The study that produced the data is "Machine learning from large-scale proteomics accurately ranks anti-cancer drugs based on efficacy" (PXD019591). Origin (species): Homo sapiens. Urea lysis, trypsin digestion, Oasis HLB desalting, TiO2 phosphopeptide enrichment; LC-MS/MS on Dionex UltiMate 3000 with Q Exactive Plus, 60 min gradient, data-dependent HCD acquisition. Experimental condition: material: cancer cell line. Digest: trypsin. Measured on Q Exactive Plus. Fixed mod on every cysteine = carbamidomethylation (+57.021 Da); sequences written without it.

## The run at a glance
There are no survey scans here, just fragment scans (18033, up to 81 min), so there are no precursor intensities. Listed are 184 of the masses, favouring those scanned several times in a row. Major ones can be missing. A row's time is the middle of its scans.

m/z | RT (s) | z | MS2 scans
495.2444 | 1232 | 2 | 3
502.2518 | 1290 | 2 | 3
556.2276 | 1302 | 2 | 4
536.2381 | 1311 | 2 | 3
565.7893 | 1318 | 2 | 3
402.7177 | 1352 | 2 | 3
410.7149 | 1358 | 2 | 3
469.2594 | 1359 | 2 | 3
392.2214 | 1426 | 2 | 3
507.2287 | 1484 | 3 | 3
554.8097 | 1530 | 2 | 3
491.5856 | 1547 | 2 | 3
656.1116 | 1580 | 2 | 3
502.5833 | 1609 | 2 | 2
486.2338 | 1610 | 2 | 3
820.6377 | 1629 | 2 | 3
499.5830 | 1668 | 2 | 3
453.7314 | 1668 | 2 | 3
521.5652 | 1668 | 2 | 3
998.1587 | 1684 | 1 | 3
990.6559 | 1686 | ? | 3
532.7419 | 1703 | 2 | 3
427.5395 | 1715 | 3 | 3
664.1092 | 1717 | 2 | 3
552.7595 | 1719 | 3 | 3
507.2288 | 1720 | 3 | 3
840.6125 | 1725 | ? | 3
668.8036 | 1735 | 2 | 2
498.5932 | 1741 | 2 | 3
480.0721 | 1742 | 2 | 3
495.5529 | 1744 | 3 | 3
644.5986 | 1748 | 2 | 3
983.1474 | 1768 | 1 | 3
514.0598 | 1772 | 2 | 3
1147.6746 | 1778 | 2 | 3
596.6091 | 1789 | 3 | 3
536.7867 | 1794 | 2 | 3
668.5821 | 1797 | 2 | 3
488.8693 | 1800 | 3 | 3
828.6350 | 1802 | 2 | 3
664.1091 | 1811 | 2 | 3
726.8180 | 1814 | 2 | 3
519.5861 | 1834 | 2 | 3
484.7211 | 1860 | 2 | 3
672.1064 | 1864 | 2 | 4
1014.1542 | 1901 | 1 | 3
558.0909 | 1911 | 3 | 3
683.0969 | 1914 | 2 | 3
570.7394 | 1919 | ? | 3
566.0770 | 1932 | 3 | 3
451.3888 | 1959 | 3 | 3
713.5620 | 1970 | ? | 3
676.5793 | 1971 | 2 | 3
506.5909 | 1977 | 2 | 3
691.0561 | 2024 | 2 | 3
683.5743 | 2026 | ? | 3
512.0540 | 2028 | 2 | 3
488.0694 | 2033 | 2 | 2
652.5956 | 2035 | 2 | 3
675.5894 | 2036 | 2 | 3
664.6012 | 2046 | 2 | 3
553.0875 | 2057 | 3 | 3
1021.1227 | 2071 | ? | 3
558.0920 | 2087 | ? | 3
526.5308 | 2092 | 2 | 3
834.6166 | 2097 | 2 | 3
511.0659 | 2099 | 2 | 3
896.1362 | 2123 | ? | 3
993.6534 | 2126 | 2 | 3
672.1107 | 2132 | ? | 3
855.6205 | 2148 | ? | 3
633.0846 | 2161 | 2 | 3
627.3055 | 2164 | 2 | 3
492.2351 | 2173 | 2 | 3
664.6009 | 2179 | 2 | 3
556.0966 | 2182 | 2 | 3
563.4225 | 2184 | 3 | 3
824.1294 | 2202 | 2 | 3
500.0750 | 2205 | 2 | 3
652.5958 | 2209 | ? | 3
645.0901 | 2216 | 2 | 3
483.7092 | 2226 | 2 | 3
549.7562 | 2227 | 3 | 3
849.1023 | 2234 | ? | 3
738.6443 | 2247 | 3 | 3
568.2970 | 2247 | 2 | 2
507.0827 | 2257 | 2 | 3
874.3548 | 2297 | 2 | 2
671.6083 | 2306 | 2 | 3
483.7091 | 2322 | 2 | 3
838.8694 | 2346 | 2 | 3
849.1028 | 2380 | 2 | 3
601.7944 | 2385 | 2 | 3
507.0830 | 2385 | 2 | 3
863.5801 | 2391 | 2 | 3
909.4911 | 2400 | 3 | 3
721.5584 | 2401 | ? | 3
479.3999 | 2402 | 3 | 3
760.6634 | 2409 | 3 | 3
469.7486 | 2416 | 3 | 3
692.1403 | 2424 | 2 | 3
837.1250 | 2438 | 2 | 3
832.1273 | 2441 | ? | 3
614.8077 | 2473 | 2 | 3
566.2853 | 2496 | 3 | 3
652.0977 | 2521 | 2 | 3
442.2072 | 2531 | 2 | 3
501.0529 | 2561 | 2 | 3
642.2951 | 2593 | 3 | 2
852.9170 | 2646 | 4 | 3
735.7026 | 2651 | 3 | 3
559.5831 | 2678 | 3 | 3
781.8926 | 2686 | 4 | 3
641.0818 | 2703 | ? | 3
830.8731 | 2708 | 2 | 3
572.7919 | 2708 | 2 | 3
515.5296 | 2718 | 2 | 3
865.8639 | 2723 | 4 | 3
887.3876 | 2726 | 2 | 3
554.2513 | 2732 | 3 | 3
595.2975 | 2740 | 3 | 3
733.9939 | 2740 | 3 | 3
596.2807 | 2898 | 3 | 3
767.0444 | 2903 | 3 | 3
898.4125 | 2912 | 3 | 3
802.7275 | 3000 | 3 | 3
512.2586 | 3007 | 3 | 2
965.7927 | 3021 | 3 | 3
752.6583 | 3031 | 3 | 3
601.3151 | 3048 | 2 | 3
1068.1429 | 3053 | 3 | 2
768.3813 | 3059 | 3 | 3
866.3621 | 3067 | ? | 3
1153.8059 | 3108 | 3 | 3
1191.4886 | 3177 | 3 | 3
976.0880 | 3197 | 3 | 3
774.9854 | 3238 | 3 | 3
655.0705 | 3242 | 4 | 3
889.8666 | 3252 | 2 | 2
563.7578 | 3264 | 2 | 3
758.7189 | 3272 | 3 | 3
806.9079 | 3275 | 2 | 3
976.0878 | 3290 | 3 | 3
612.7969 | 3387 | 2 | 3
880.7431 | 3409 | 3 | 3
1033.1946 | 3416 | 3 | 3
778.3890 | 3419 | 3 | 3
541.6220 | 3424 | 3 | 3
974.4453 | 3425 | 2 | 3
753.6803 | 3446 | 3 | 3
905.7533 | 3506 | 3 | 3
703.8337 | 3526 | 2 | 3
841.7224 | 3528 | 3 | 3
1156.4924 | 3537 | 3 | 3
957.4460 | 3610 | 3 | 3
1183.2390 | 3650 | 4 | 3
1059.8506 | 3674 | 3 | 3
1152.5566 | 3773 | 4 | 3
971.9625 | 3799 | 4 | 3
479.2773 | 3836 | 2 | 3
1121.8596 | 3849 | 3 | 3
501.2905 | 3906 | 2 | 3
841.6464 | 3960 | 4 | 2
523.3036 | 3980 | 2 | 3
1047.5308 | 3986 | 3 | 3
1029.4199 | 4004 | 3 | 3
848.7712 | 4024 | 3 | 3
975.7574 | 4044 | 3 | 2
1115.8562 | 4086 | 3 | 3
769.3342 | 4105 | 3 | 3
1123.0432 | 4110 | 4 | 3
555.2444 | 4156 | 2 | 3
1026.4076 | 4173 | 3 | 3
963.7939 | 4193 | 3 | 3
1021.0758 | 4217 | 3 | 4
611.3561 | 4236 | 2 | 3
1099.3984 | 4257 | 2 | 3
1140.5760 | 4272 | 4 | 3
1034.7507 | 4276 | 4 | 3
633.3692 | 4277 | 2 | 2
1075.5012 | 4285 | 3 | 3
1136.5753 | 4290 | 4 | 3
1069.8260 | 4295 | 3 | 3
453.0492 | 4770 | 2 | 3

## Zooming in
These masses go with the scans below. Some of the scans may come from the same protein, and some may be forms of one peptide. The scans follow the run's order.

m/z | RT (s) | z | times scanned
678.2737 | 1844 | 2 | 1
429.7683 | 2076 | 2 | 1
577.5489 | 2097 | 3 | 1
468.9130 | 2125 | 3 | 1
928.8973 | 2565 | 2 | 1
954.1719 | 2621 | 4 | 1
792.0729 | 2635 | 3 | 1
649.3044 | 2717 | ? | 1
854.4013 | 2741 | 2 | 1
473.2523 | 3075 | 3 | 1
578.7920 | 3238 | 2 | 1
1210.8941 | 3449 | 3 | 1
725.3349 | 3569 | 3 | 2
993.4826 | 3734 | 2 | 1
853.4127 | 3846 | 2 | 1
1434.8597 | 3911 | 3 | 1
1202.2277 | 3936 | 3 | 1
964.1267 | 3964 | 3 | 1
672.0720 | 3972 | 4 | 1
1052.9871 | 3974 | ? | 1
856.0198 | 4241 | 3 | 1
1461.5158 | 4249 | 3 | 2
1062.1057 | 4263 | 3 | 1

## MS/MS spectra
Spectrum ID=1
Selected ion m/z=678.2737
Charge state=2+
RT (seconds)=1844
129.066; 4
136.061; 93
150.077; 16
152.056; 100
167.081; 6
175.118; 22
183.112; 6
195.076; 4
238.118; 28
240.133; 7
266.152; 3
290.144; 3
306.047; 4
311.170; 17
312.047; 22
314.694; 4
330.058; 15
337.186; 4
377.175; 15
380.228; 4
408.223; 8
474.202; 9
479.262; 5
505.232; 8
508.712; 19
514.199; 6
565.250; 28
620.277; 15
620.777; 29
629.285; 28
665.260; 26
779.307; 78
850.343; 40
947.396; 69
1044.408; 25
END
Ion assignments: 175.12 [y1] | 290.14 [y2] | 377.18 [y3] | 505.23 [y4] | 665.26 [y5] | 779.31 [y6] | 850.34 [y7] | 947.40 [y8] | 474.20 [y8++] | 129.07 [b2] | 508.71 [y9-H3PO4++] | 565.25 [y10-H3PO4++] | 311.17 [b4-H3PO4] | 408.22 [b5-H3PO4] | 479.26 [b6-H3PO4] | 629.29 [p-H3PO4++]
Assignment: AGLS(+79.97)PANCQSDR
Match confidence: 0.99
Protein: Ribosome biogenesis protein BMS1 homolog (BMS1, Q14692)

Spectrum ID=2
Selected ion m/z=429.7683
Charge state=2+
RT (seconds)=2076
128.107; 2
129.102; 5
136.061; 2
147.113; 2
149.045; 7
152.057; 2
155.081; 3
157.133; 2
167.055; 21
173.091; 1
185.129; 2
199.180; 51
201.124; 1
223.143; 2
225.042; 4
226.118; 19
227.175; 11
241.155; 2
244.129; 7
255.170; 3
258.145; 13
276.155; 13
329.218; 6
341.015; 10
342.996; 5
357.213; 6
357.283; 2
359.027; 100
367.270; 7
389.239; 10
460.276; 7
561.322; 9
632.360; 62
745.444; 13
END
Ion assignments: no ion series assigned
Assignment: no reliable match

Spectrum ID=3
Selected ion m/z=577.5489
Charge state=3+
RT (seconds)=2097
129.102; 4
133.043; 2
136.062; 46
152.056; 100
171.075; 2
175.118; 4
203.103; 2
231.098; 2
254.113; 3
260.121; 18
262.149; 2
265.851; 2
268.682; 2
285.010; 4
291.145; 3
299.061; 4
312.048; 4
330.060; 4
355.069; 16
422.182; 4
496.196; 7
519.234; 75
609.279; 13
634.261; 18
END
Ion assignments: 175.12 [y1] | 262.15 [y2] | 422.18 [y3] | 519.23 [y4] | 260.12 [y4++] | 634.26 [y5] | 496.20 [b5-H3PO4] | 609.28 [b6-H3PO4] | 203.10 [internal TE-CO] | 231.10 [internal TE] | 133.04 [Imm-C(cam)]
Assignment: GS(+79.97)HTMLCTEDPCSR
Match confidence: 0.50
Alternatives: GSHT(+79.97)MLCTEDPCSR (prob. 0.45)
Localization is not certain.
Protein: Desmoglein-3 (DSG3, P32926)

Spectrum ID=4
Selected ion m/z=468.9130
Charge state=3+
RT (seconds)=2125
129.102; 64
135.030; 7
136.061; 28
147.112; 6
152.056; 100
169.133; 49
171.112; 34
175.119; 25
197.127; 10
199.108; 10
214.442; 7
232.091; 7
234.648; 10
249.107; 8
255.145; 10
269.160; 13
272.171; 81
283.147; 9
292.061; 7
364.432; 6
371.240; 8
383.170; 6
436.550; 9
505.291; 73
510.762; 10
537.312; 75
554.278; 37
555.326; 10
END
Ion assignments: 175.12 [y1] | 272.17 [y2] | 371.24 [y3] | 234.65 [y4++] | 510.76 [y9++] | 554.28 [y10++] | 199.11 [b2] | 255.15 [y2-NH3] | 537.31 [y5-H3PO4] | 269.16 [y5-H3PO4++] | 505.29 [y10-H3PO4++] | 171.11 [a2] | 169.13 [internal PV-CO] | 197.13 [internal PV] | 232.09 [internal SGS]
Assignment: TPVSGSLKS(+79.97)PVPR
Match confidence: 0.95
Protein: THO complex subunit 2 (THOC2, Q8NI27)

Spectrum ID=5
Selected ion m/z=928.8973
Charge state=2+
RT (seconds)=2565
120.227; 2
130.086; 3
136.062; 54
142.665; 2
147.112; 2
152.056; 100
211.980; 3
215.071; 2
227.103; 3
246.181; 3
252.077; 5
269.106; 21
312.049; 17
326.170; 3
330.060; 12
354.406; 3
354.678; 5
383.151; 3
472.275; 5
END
Ion assignments: 147.11 [y1] | 246.18 [y2] | 472.28 [y4] | 269.11 [b2] | 383.15 [b4] | 130.09 [y1-NH3]
Assignment: MHGGTGFAGIDSSS(+79.97)PEVK
Match confidence: 0.55
Alternatives: MHGGTGFAGIDS(+79.97)SSPEVK (prob. 0.15); MHGGTGFAGIDSS(+79.97)SPEVK (prob. 0.10); MHGGT(+79.97)GFAGIDSSSPEVK (prob. 0.05)
Localization is not certain.
Protein: Poly(rC)-binding protein 1 (PCBP1, Q15365)

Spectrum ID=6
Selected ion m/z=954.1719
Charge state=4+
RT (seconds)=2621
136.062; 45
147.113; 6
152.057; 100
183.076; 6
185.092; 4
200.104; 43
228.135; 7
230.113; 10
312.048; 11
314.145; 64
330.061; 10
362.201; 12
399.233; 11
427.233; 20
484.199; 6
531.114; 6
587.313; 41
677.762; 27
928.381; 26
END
Ion assignments: 147.11 [y1] | 362.20 [y3] | 587.31 [y5] | 928.38 [y8] | 200.10 [b2] | 314.15 [b3] | 427.23 [b4] | 183.08 [b2-NH3] | 399.23 [a4] | 185.09 [internal SP] | 228.14 [internal NL] | 230.11 [internal TQ]
Assignment: AQNLPDSSPTQNYISMHSSQNVQTQESSS(+79.97)PQSQK
Match confidence: 0.40
Alternatives: AQNLPDSSPTQNYISMHSSQNVQTQES(+79.97)SSPQSQK (prob. 0.10); AQNLPDSSPTQNYISMHSSQNVQTQESS(+79.97)SPQSQK (prob. 0.05)
Localization is not certain.
Protein: Glutamine and serine-rich protein 1 (QSER1, Q2KHR3), if the peptide is right

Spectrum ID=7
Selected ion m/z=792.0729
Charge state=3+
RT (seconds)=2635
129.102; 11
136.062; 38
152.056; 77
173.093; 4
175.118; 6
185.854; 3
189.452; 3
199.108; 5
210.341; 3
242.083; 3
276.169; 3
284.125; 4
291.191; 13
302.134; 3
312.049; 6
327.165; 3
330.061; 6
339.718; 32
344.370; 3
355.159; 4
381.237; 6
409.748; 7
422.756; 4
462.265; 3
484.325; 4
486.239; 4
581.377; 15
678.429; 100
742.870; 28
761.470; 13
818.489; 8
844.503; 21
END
Ion assignments: 175.12 [y1] | 484.33 [y4] | 581.38 [y5] | 291.19 [y5++] | 678.43 [y6] | 339.72 [y6++] | 302.13 [b3] | 486.24 [b10++] | 761.47 [y7-H3PO4] | 381.24 [y7-H3PO4++] | 284.13 [b3-H2O] | 355.16 [b4-H2O] | 173.09 [a2] | 199.11 [internal PT]
Assignment: EATAQKPTGSVGSTVTT(+79.97)PPPLVR
Match confidence: 0.85
Protein: Transcriptional repressor p66-alpha (GATAD2A, Q86YP4)

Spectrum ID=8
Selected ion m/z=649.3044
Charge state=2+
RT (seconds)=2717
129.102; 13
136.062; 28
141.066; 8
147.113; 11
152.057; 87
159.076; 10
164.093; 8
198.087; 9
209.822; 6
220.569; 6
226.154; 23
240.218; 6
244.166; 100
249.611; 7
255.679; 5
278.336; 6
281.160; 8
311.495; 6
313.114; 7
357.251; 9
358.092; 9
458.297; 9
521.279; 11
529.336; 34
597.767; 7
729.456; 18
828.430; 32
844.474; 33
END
Ion assignments: 147.11 [y1] | 244.17 [y2] | 357.25 [y3] | 458.30 [y4] | 529.34 [y5] | 729.46 [y7] | 844.47 [y8] | 159.08 [b2] | 129.10 [y1-H2O] | 226.15 [y2-H2O] | 521.28 [y11-H3PO4++] | 141.07 [b2-H2O] | 198.09 [b3-H2O]
Assignment: GTGS(+79.97)ADSIATLPK
Match confidence: 0.90
Alternatives: GT(+79.97)GSADSIATLPK (prob. 0.10)
Localization is not certain.
Protein: DNA excision repair protein ERCC-6-like (ERCC6L, Q2NKX8)

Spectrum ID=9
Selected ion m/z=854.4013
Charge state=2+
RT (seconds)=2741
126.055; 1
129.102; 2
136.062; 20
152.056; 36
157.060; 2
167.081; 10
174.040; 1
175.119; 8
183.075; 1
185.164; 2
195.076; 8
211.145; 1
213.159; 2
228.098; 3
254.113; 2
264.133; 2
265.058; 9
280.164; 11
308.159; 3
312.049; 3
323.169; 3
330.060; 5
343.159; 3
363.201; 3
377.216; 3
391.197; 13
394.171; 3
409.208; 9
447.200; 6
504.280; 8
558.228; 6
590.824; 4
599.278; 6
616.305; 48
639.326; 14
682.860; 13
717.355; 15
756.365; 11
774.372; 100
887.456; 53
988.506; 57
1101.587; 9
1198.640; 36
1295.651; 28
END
Ion assignments: 175.12 [y1] | 616.31 [y5] | 717.36 [y6] | 774.37 [y7] | 887.46 [y8] | 988.51 [y9] | 1101.59 [y10] | 1198.64 [y11] | 343.16 [b4] | 599.28 [y5-NH3] | 756.37 [y7-H2O] | 590.82 [y11-H2O++] | 682.86 [y13-H3PO4++] | 228.10 [b3-H2O] | 211.15 [internal PL] | 265.06 [internal PS(+79.97)]
Assignment: ASSPS(+79.97)PLTIGTPESQR
Match confidence: 0.98
Protein: mRNA-decapping enzyme 1A (DCP1A, Q9NPI6)

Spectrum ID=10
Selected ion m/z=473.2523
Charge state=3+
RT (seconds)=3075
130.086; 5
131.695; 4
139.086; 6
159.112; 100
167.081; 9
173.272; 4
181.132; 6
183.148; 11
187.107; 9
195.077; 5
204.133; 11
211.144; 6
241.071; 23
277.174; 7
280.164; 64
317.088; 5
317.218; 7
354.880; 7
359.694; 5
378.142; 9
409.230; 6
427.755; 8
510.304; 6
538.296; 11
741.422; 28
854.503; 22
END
Ion assignments: 204.13 [y2] | 317.22 [y3] | 159.11 [y3++] | 277.17 [y5++] | 741.42 [y7] | 854.50 [y8] | 427.76 [y8++] | 187.11 [b2] | 130.09 [y1-NH3] | 183.15 [internal PL-CO] | 211.14 [internal PL] | 378.14 [internal S(+79.97)PL]
Assignment: SVS(+79.97)PLLSTHVLGK
Match confidence: 0.90
Alternatives: S(+79.97)VSPLLSTHVLGK (prob. 0.10)
Localization is not certain.
Protein: Myb/SANT-like DNA-binding domain-containing protein 3 (MSANTD3, Q96H12)

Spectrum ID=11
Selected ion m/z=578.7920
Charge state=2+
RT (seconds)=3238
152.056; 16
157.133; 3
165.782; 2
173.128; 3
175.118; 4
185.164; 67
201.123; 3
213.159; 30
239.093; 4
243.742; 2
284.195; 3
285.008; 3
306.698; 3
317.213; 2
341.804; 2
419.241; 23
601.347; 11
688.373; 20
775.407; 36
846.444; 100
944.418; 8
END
Ion assignments: 175.12 [y1] | 419.24 [y3] | 944.42 [y8] | 213.16 [b2] | 284.20 [b3] | 601.35 [y5-H3PO4] | 688.37 [y6-H3PO4] | 775.41 [y7-H3PO4] | 846.44 [y8-H3PO4] | 185.16 [a2] | 173.13 [internal SL-CO] | 201.12 [internal SL]
Assignment: VLASSLS(+79.97)PFR
Match confidence: 0.90
Alternatives: VLASS(+79.97)LSPFR (prob. 0.05)
Localization is not certain.
Protein: Serine-rich coiled-coil domain-containing protein 1 (CCSER1, Q9C0I3)

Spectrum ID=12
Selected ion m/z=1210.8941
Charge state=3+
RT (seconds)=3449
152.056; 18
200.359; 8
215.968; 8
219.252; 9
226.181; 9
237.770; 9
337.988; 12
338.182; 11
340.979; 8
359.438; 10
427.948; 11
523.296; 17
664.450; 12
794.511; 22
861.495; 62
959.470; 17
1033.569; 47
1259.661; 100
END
Ion assignments: 338.18 [y2] | 1033.57 [y9] | 1259.66 [y11] | 959.47 [b8] | 523.30 [b5-H3PO4] | 861.50 [b8-H3PO4]
Assignment: SRIPS(+79.97)PLQPEMQGTPDDEPSEPEPSPSTLIYR
Match confidence: 0.50
Alternatives: S(+79.97)RIPSPLQPEMQGTPDDEPSEPEPSPSTLIYR (prob. 0.10)
Localization is not certain.
Protein: Protein lin-37 homolog (LIN37, Q96GY3), if the peptide is right

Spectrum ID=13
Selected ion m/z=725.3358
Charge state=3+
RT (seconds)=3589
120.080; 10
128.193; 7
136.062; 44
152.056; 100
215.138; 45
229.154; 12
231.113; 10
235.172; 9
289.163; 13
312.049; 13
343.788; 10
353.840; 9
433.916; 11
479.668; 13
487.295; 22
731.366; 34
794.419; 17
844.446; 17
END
Ion assignments: 289.16 [y3] | 487.30 [y5] | 731.37 [y7] | 844.45 [y8] | 215.14 [a2]
Assignment: LEPNS(+79.97)PM(+15.99)HGGTLLEDVVGGR
Match confidence: 0.45
Alternatives: LEPNSPM(+15.99)HGGT(+79.97)LLEDVVGGR (prob. 0.10)
Localization is not certain.
Protein: HAUS augmin-like complex subunit 6 (HAUS6, Q7Z4H7), if the peptide is right

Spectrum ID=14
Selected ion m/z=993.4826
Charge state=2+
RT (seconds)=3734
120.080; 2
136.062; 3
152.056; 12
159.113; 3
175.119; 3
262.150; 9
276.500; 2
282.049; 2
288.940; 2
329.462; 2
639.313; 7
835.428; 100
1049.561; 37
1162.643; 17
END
Ion assignments: 175.12 [y1] | 262.15 [y2] | 639.31 [y5] | 835.43 [y7] | 1049.56 [y9] | 1162.64 [y10] | 282.05 [internal S(+79.97)N] | 120.08 [Imm-F]
Assignment: LATQS(+79.97)NEITIPVTFESR
Match confidence: 0.60
Alternatives: LAT(+79.97)QSNEITIPVTFESR (prob. 0.30)
Localization is not certain.
Protein: Heat shock protein beta-1 (HSPB1, P04792)

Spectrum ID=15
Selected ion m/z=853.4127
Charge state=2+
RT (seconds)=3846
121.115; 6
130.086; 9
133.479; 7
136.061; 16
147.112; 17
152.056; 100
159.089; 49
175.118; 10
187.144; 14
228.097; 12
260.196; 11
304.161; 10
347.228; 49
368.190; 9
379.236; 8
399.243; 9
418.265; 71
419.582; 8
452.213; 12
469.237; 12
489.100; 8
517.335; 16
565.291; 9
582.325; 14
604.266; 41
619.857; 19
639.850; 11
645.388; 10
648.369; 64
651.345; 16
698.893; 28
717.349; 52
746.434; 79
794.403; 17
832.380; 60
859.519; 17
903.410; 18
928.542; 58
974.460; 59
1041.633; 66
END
Ion assignments: 147.11 [y1] | 260.20 [y2] | 347.23 [y3] | 418.27 [y4] | 517.34 [y5] | 645.39 [y6] | 746.43 [y7] | 859.52 [y8] | 130.09 [y1-NH3] | 928.54 [y9-H3PO4] | 1041.63 [y10-H3PO4] | 469.24 [b5-H3PO4] | 582.33 [b6-H3PO4]
Assignment: LT(+79.97)GSQLS(+79.97)ITQVASIK
Match confidence: 0.55
Alternatives: LTGS(+79.97)QLS(+79.97)ITQVASIK (prob. 0.40)
Localization is not certain.
Protein: Ras GTPase-activating protein nGAP (RASAL2, Q9UJF2)

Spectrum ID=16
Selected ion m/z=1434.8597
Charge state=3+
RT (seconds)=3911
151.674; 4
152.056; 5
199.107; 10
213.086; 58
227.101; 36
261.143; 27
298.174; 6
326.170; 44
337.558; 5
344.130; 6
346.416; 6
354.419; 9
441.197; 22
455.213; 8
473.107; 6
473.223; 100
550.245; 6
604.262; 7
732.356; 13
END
Ion assignments: 261.14 [y2] | 473.22 [y4] | 604.26 [y5] | 732.36 [y6] | 455.21 [y4-H2O] | 199.11 [internal PE-CO] | 213.09 [internal PD] | 227.10 [internal PE] | 326.17 [internal DLP] | 344.13 [internal MPD] | 441.20 [internal PEVD]
Assignment: FSEM(+15.99)MNNMGGDEDVDLPEVDGADDDSQDS(+79.97)DDEKMPDLE
Match confidence: 0.20
Alternatives: FSEM(+15.99)MNNMGGDEDVDLPEVDGADDDS(+79.97)QDSDDEKMPDLE (prob. 0.15); FS(+79.97)EM(+15.99)MNNMGGDEDVDLPEVDGADDDSQDSDDEKMPDLE (prob. 0.10); FS(+79.97)EMM(+15.99)NNMGGDEDVDLPEVDGADDDSQDSDDEKMPDLE (prob. 0.10)
Localization is not certain.
Protein: Prostaglandin E synthase 3 (PTGES3, Q15185), if the peptide is right

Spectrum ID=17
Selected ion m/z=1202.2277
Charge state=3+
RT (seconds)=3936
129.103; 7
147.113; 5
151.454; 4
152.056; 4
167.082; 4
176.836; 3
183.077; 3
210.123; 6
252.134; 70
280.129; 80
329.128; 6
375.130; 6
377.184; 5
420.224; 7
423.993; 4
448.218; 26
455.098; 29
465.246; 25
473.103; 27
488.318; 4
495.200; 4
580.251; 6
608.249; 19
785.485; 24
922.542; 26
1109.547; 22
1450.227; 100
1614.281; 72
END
Ion assignments: 147.11 [y1] | 785.49 [y7] | 922.54 [y8] | 1450.23 [y25++] | 1614.28 [y28++] | 129.10 [y1-H2O] | 183.08 [b2-H3PO4] | 280.13 [b3-H3PO4] | 377.18 [b4-H3PO4] | 448.22 [b5-H3PO4] | 608.25 [b6-H3PO4] | 329.13 [internal PAC]
Assignment: (+42.01)-AS(+79.97)PPACPSEEDESLKGCELYVQLHGIQQVLK
Match confidence: 0.90
Protein: cAMP-dependent protein kinase type I-beta regulatory subunit (PRKAR1B, P31321)

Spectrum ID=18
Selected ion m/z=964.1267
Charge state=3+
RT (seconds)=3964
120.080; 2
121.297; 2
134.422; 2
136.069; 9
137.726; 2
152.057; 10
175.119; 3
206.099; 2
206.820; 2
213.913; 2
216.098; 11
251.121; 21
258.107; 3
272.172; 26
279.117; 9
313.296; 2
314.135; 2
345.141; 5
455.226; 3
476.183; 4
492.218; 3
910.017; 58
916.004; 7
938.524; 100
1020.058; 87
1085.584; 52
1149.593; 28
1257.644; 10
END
Ion assignments: 175.12 [y1] | 272.17 [y2] | 216.10 [b2] | 476.18 [b4] | 1149.59 [b9] | 120.08 [Imm-F]
Assignment: TNMELREKFILADGAS(+79.97)Q(+0.98)GMAAFRPR
Match confidence: 0.55
Alternatives: TNMELREKFILADGAS(+79.97)QGMAAFRPR with an M+1 precursor (prob. 0.05)
Deamidation and a 13C precursor both add about 1 Da.
Protein: Dystonin (DST, Q03001), if the peptide is right

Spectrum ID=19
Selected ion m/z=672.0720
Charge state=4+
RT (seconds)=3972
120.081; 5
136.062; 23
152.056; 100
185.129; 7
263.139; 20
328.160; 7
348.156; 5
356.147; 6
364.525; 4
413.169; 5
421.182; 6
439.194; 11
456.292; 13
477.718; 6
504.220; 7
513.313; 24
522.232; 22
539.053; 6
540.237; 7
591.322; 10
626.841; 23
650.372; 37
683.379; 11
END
Ion assignments: 456.29 [y4] | 513.31 [y5] | 650.37 [y6] | 591.32 [y11++] | 626.84 [y12++] | 683.38 [y13++] | 439.19 [b5-H3PO4] | 540.24 [b6-H3PO4] | 328.16 [internal GAQA] | 348.16 [internal AEF] | 356.15 [internal PEE] | 413.17 [internal PEEG] | 120.08 [Imm-F]
Assignment: SS(+79.97)PGQTPEEGAQALAEFAALHGPALR
Match confidence: 0.55
Alternatives: S(+79.97)SPGQTPEEGAQALAEFAALHGPALR (prob. 0.20); SSPGQT(+79.97)PEEGAQALAEFAALHGPALR (prob. 0.15)
Localization is not certain.
Protein: Tubulin--tyrosine ligase-like protein 12 (TTLL12, Q14166)

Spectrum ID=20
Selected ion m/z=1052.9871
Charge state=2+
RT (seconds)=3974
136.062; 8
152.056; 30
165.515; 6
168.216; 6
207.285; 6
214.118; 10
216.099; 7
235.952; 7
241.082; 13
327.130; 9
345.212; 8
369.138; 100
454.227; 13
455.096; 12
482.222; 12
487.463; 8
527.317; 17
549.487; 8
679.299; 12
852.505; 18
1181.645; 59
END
Ion assignments: 345.21 [y3] | 241.08 [b2] | 369.14 [b3] | 482.22 [b4] | 527.32 [y5-H3PO4] | 1181.65 [y11-H3PO4] | 679.30 [b6-H2O] | 454.23 [a4] | 216.10 [internal NT]
Assignment: (-17.03)-QEQINTEPLEDTVLS(+79.97)PTK
Match confidence: 0.85
Protein: DNA-directed RNA polymerase I subunit RPA34 (POLR1G, O15446)

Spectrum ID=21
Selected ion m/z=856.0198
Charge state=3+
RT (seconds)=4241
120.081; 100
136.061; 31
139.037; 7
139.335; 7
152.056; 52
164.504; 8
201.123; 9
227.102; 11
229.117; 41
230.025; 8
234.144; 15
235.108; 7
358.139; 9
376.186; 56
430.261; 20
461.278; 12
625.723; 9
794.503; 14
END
Ion assignments: 234.14 [y2] | 430.26 [y4] | 229.12 [b2] | 376.19 [b3] | 201.12 [a2] | 227.10 [internal PE] | 120.08 [Imm-F]
Assignment: LDFLPEMMVDHCS(+79.97)LNSS(+79.97)PVSK
Match confidence: 0.30
Alternatives: LDFLPEMMVDHCSLNS(+79.97)S(+79.97)PVSK (prob. 0.20); LDFLPEMMVDHCS(+79.97)LNS(+79.97)SPVSK (prob. 0.05)
Localization is not certain.
Protein: Isoform 4 of CUGBP Elav-like family member 1 (CELF1, Q92879-4), if the peptide is right

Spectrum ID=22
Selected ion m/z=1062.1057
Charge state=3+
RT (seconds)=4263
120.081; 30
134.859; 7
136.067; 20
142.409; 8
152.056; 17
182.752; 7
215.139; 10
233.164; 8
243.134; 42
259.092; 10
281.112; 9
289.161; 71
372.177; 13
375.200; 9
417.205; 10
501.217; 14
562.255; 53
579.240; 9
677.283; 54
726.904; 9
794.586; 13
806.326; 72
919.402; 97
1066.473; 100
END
Ion assignments: 289.16 [y2] | 562.26 [y5] | 677.28 [y6] | 806.33 [y7] | 919.40 [y8] | 1066.47 [y9] | 243.13 [b2] | 372.18 [b3] | 501.22 [b4] | 215.14 [a2] | 259.09 [internal EE] | 375.20 [internal FNL] | 120.08 [Imm-F]
Assignment: LEEEPSASS(+79.97)PQYACDFNLFLEDSADNR
Match confidence: 0.50
Alternatives: LEEEPSAS(+79.97)SPQYACDFNLFLEDSADNR (prob. 0.15); LEEEPS(+79.97)ASSPQYACDFNLFLEDSADNR (prob. 0.10); LEEEPSASSPQY(+79.97)ACDFNLFLEDSADNR (prob. 0.10)
Localization is not certain.
Protein: DNA excision repair protein ERCC-6-like (ERCC6L, Q2NKX8)

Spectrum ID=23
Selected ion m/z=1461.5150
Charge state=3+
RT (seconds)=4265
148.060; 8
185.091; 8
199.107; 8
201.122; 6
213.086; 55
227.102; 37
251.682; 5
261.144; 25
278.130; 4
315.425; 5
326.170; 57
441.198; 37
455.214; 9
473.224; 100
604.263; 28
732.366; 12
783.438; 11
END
Ion assignments: 148.06 [y1] | 261.14 [y2] | 473.22 [y4] | 604.26 [y5] | 732.37 [y6] | 455.21 [y4-H2O] | 185.09 [internal PD-CO] | 199.11 [internal PE-CO] | 213.09 [internal PD] | 227.10 [internal PE] | 326.17 [internal DLP] | 441.20 [internal PEVD]
Assignment: FS(+79.97)EM(+15.99)MNNMGGDEDVDLPEVDGADDDSQDS(+79.97)DDEKMPDLE
Match confidence: 0.15
Alternatives: FSEM(+15.99)MNNMGGDEDVDLPEVDGADDDS(+79.97)QDS(+79.97)DDEKMPDLE (prob. 0.10); FS(+79.97)EM(+15.99)MNNMGGDEDVDLPEVDGADDDS(+79.97)QDSDDEKMPDLE (prob. 0.10); FS(+79.97)EMM(+15.99)NNMGGDEDVDLPEVDGADDDS(+79.97)QDSDDEKMPDLE (prob. 0.10)
Localization is not certain.
Protein: Prostaglandin E synthase 3 (PTGES3, Q15185), if the peptide is right

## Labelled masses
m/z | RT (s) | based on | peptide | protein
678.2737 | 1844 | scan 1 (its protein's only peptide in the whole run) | AGLS(+79.97)PANCQSDR | BMS1 (rests on one peptide)
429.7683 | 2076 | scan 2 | unlabelled | -
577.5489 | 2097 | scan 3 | GS(+79.97)HTMLCTEDPCSR (site uncertain) | DSG3
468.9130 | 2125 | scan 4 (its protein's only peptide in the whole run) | TPVSGSLKS(+79.97)PVPR | THOC2 (rests on one peptide)
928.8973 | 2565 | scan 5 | MHGGTGFAGIDSSS(+79.97)PEVK (site uncertain) | PCBP1
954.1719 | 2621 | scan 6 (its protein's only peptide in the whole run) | AQNLPDSSPTQNYISMHSSQNVQTQESSS(+79.97)PQSQK (only a guess) | QSER1, if the peptide is right (rests on one peptide)
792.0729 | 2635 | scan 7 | EATAQKPTGSVGSTVTT(+79.97)PPPLVR | GATAD2A
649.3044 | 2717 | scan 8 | GTGS(+79.97)ADSIATLPK (site uncertain) | ERCC6L
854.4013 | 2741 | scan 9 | ASSPS(+79.97)PLTIGTPESQR | DCP1A
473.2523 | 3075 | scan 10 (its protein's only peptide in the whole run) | SVS(+79.97)PLLSTHVLGK (site uncertain) | MSANTD3 (rests on one peptide)
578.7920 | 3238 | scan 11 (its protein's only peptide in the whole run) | VLASSLS(+79.97)PFR (site uncertain) | CCSER1 (rests on one peptide)
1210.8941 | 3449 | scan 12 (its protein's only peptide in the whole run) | SRIPS(+79.97)PLQPEMQGTPDDEPSEPEPSPSTLIYR (uncertain) | LIN37, if the peptide is right (rests on one peptide)
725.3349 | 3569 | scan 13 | LEPNS(+79.97)PM(+15.99)HGGTLLEDVVGGR (only a guess) | HAUS6, if the peptide is right
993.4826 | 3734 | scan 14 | LATQS(+79.97)NEITIPVTFESR (site uncertain) | HSPB1
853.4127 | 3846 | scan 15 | LT(+79.97)GSQLS(+79.97)ITQVASIK (site uncertain) | RASAL2
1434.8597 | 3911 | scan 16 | FSEM(+15.99)MNNMGGDEDVDLPEVDGADDDSQDS(+79.97)DDEKMPDLE (only a guess) | PTGES3, if the peptide is right
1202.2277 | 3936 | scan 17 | (+42.01)-AS(+79.97)PPACPSEEDESLKGCELYVQLHGIQQVLK | PRKAR1B
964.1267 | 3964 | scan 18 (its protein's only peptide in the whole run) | TNMELREKFILADGAS(+79.97)Q(+0.98)GMAAFRPR (uncertain) | DST, if the peptide is right (rests on one peptide)
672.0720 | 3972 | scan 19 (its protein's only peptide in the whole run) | SS(+79.97)PGQTPEEGAQALAEFAALHGPALR (site uncertain) | TTLL12 (rests on one peptide)
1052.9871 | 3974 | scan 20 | (-17.03)-QEQINTEPLEDTVLS(+79.97)PTK | POLR1G
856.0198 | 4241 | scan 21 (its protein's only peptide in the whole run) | LDFLPEMMVDHCS(+79.97)LNSS(+79.97)PVSK (only a guess) | CELF1, if the peptide is right (rests on one peptide)
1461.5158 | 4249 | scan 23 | FS(+79.97)EM(+15.99)MNNMGGDEDVDLPEVDGADDDSQDS(+79.97)DDEKMPDLE (only a guess) | PTGES3, if the peptide is right
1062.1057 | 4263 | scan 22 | LEEEPSASS(+79.97)PQYACDFNLFLEDSADNR (site uncertain) | ERCC6L

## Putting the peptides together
- Scans 8 and 22: 2 peptides of DNA excision repair protein ERCC-6-like (ERCC6L, Q2NKX8). These scans cover residues 804-816 and 938-964 of its 1250 residues.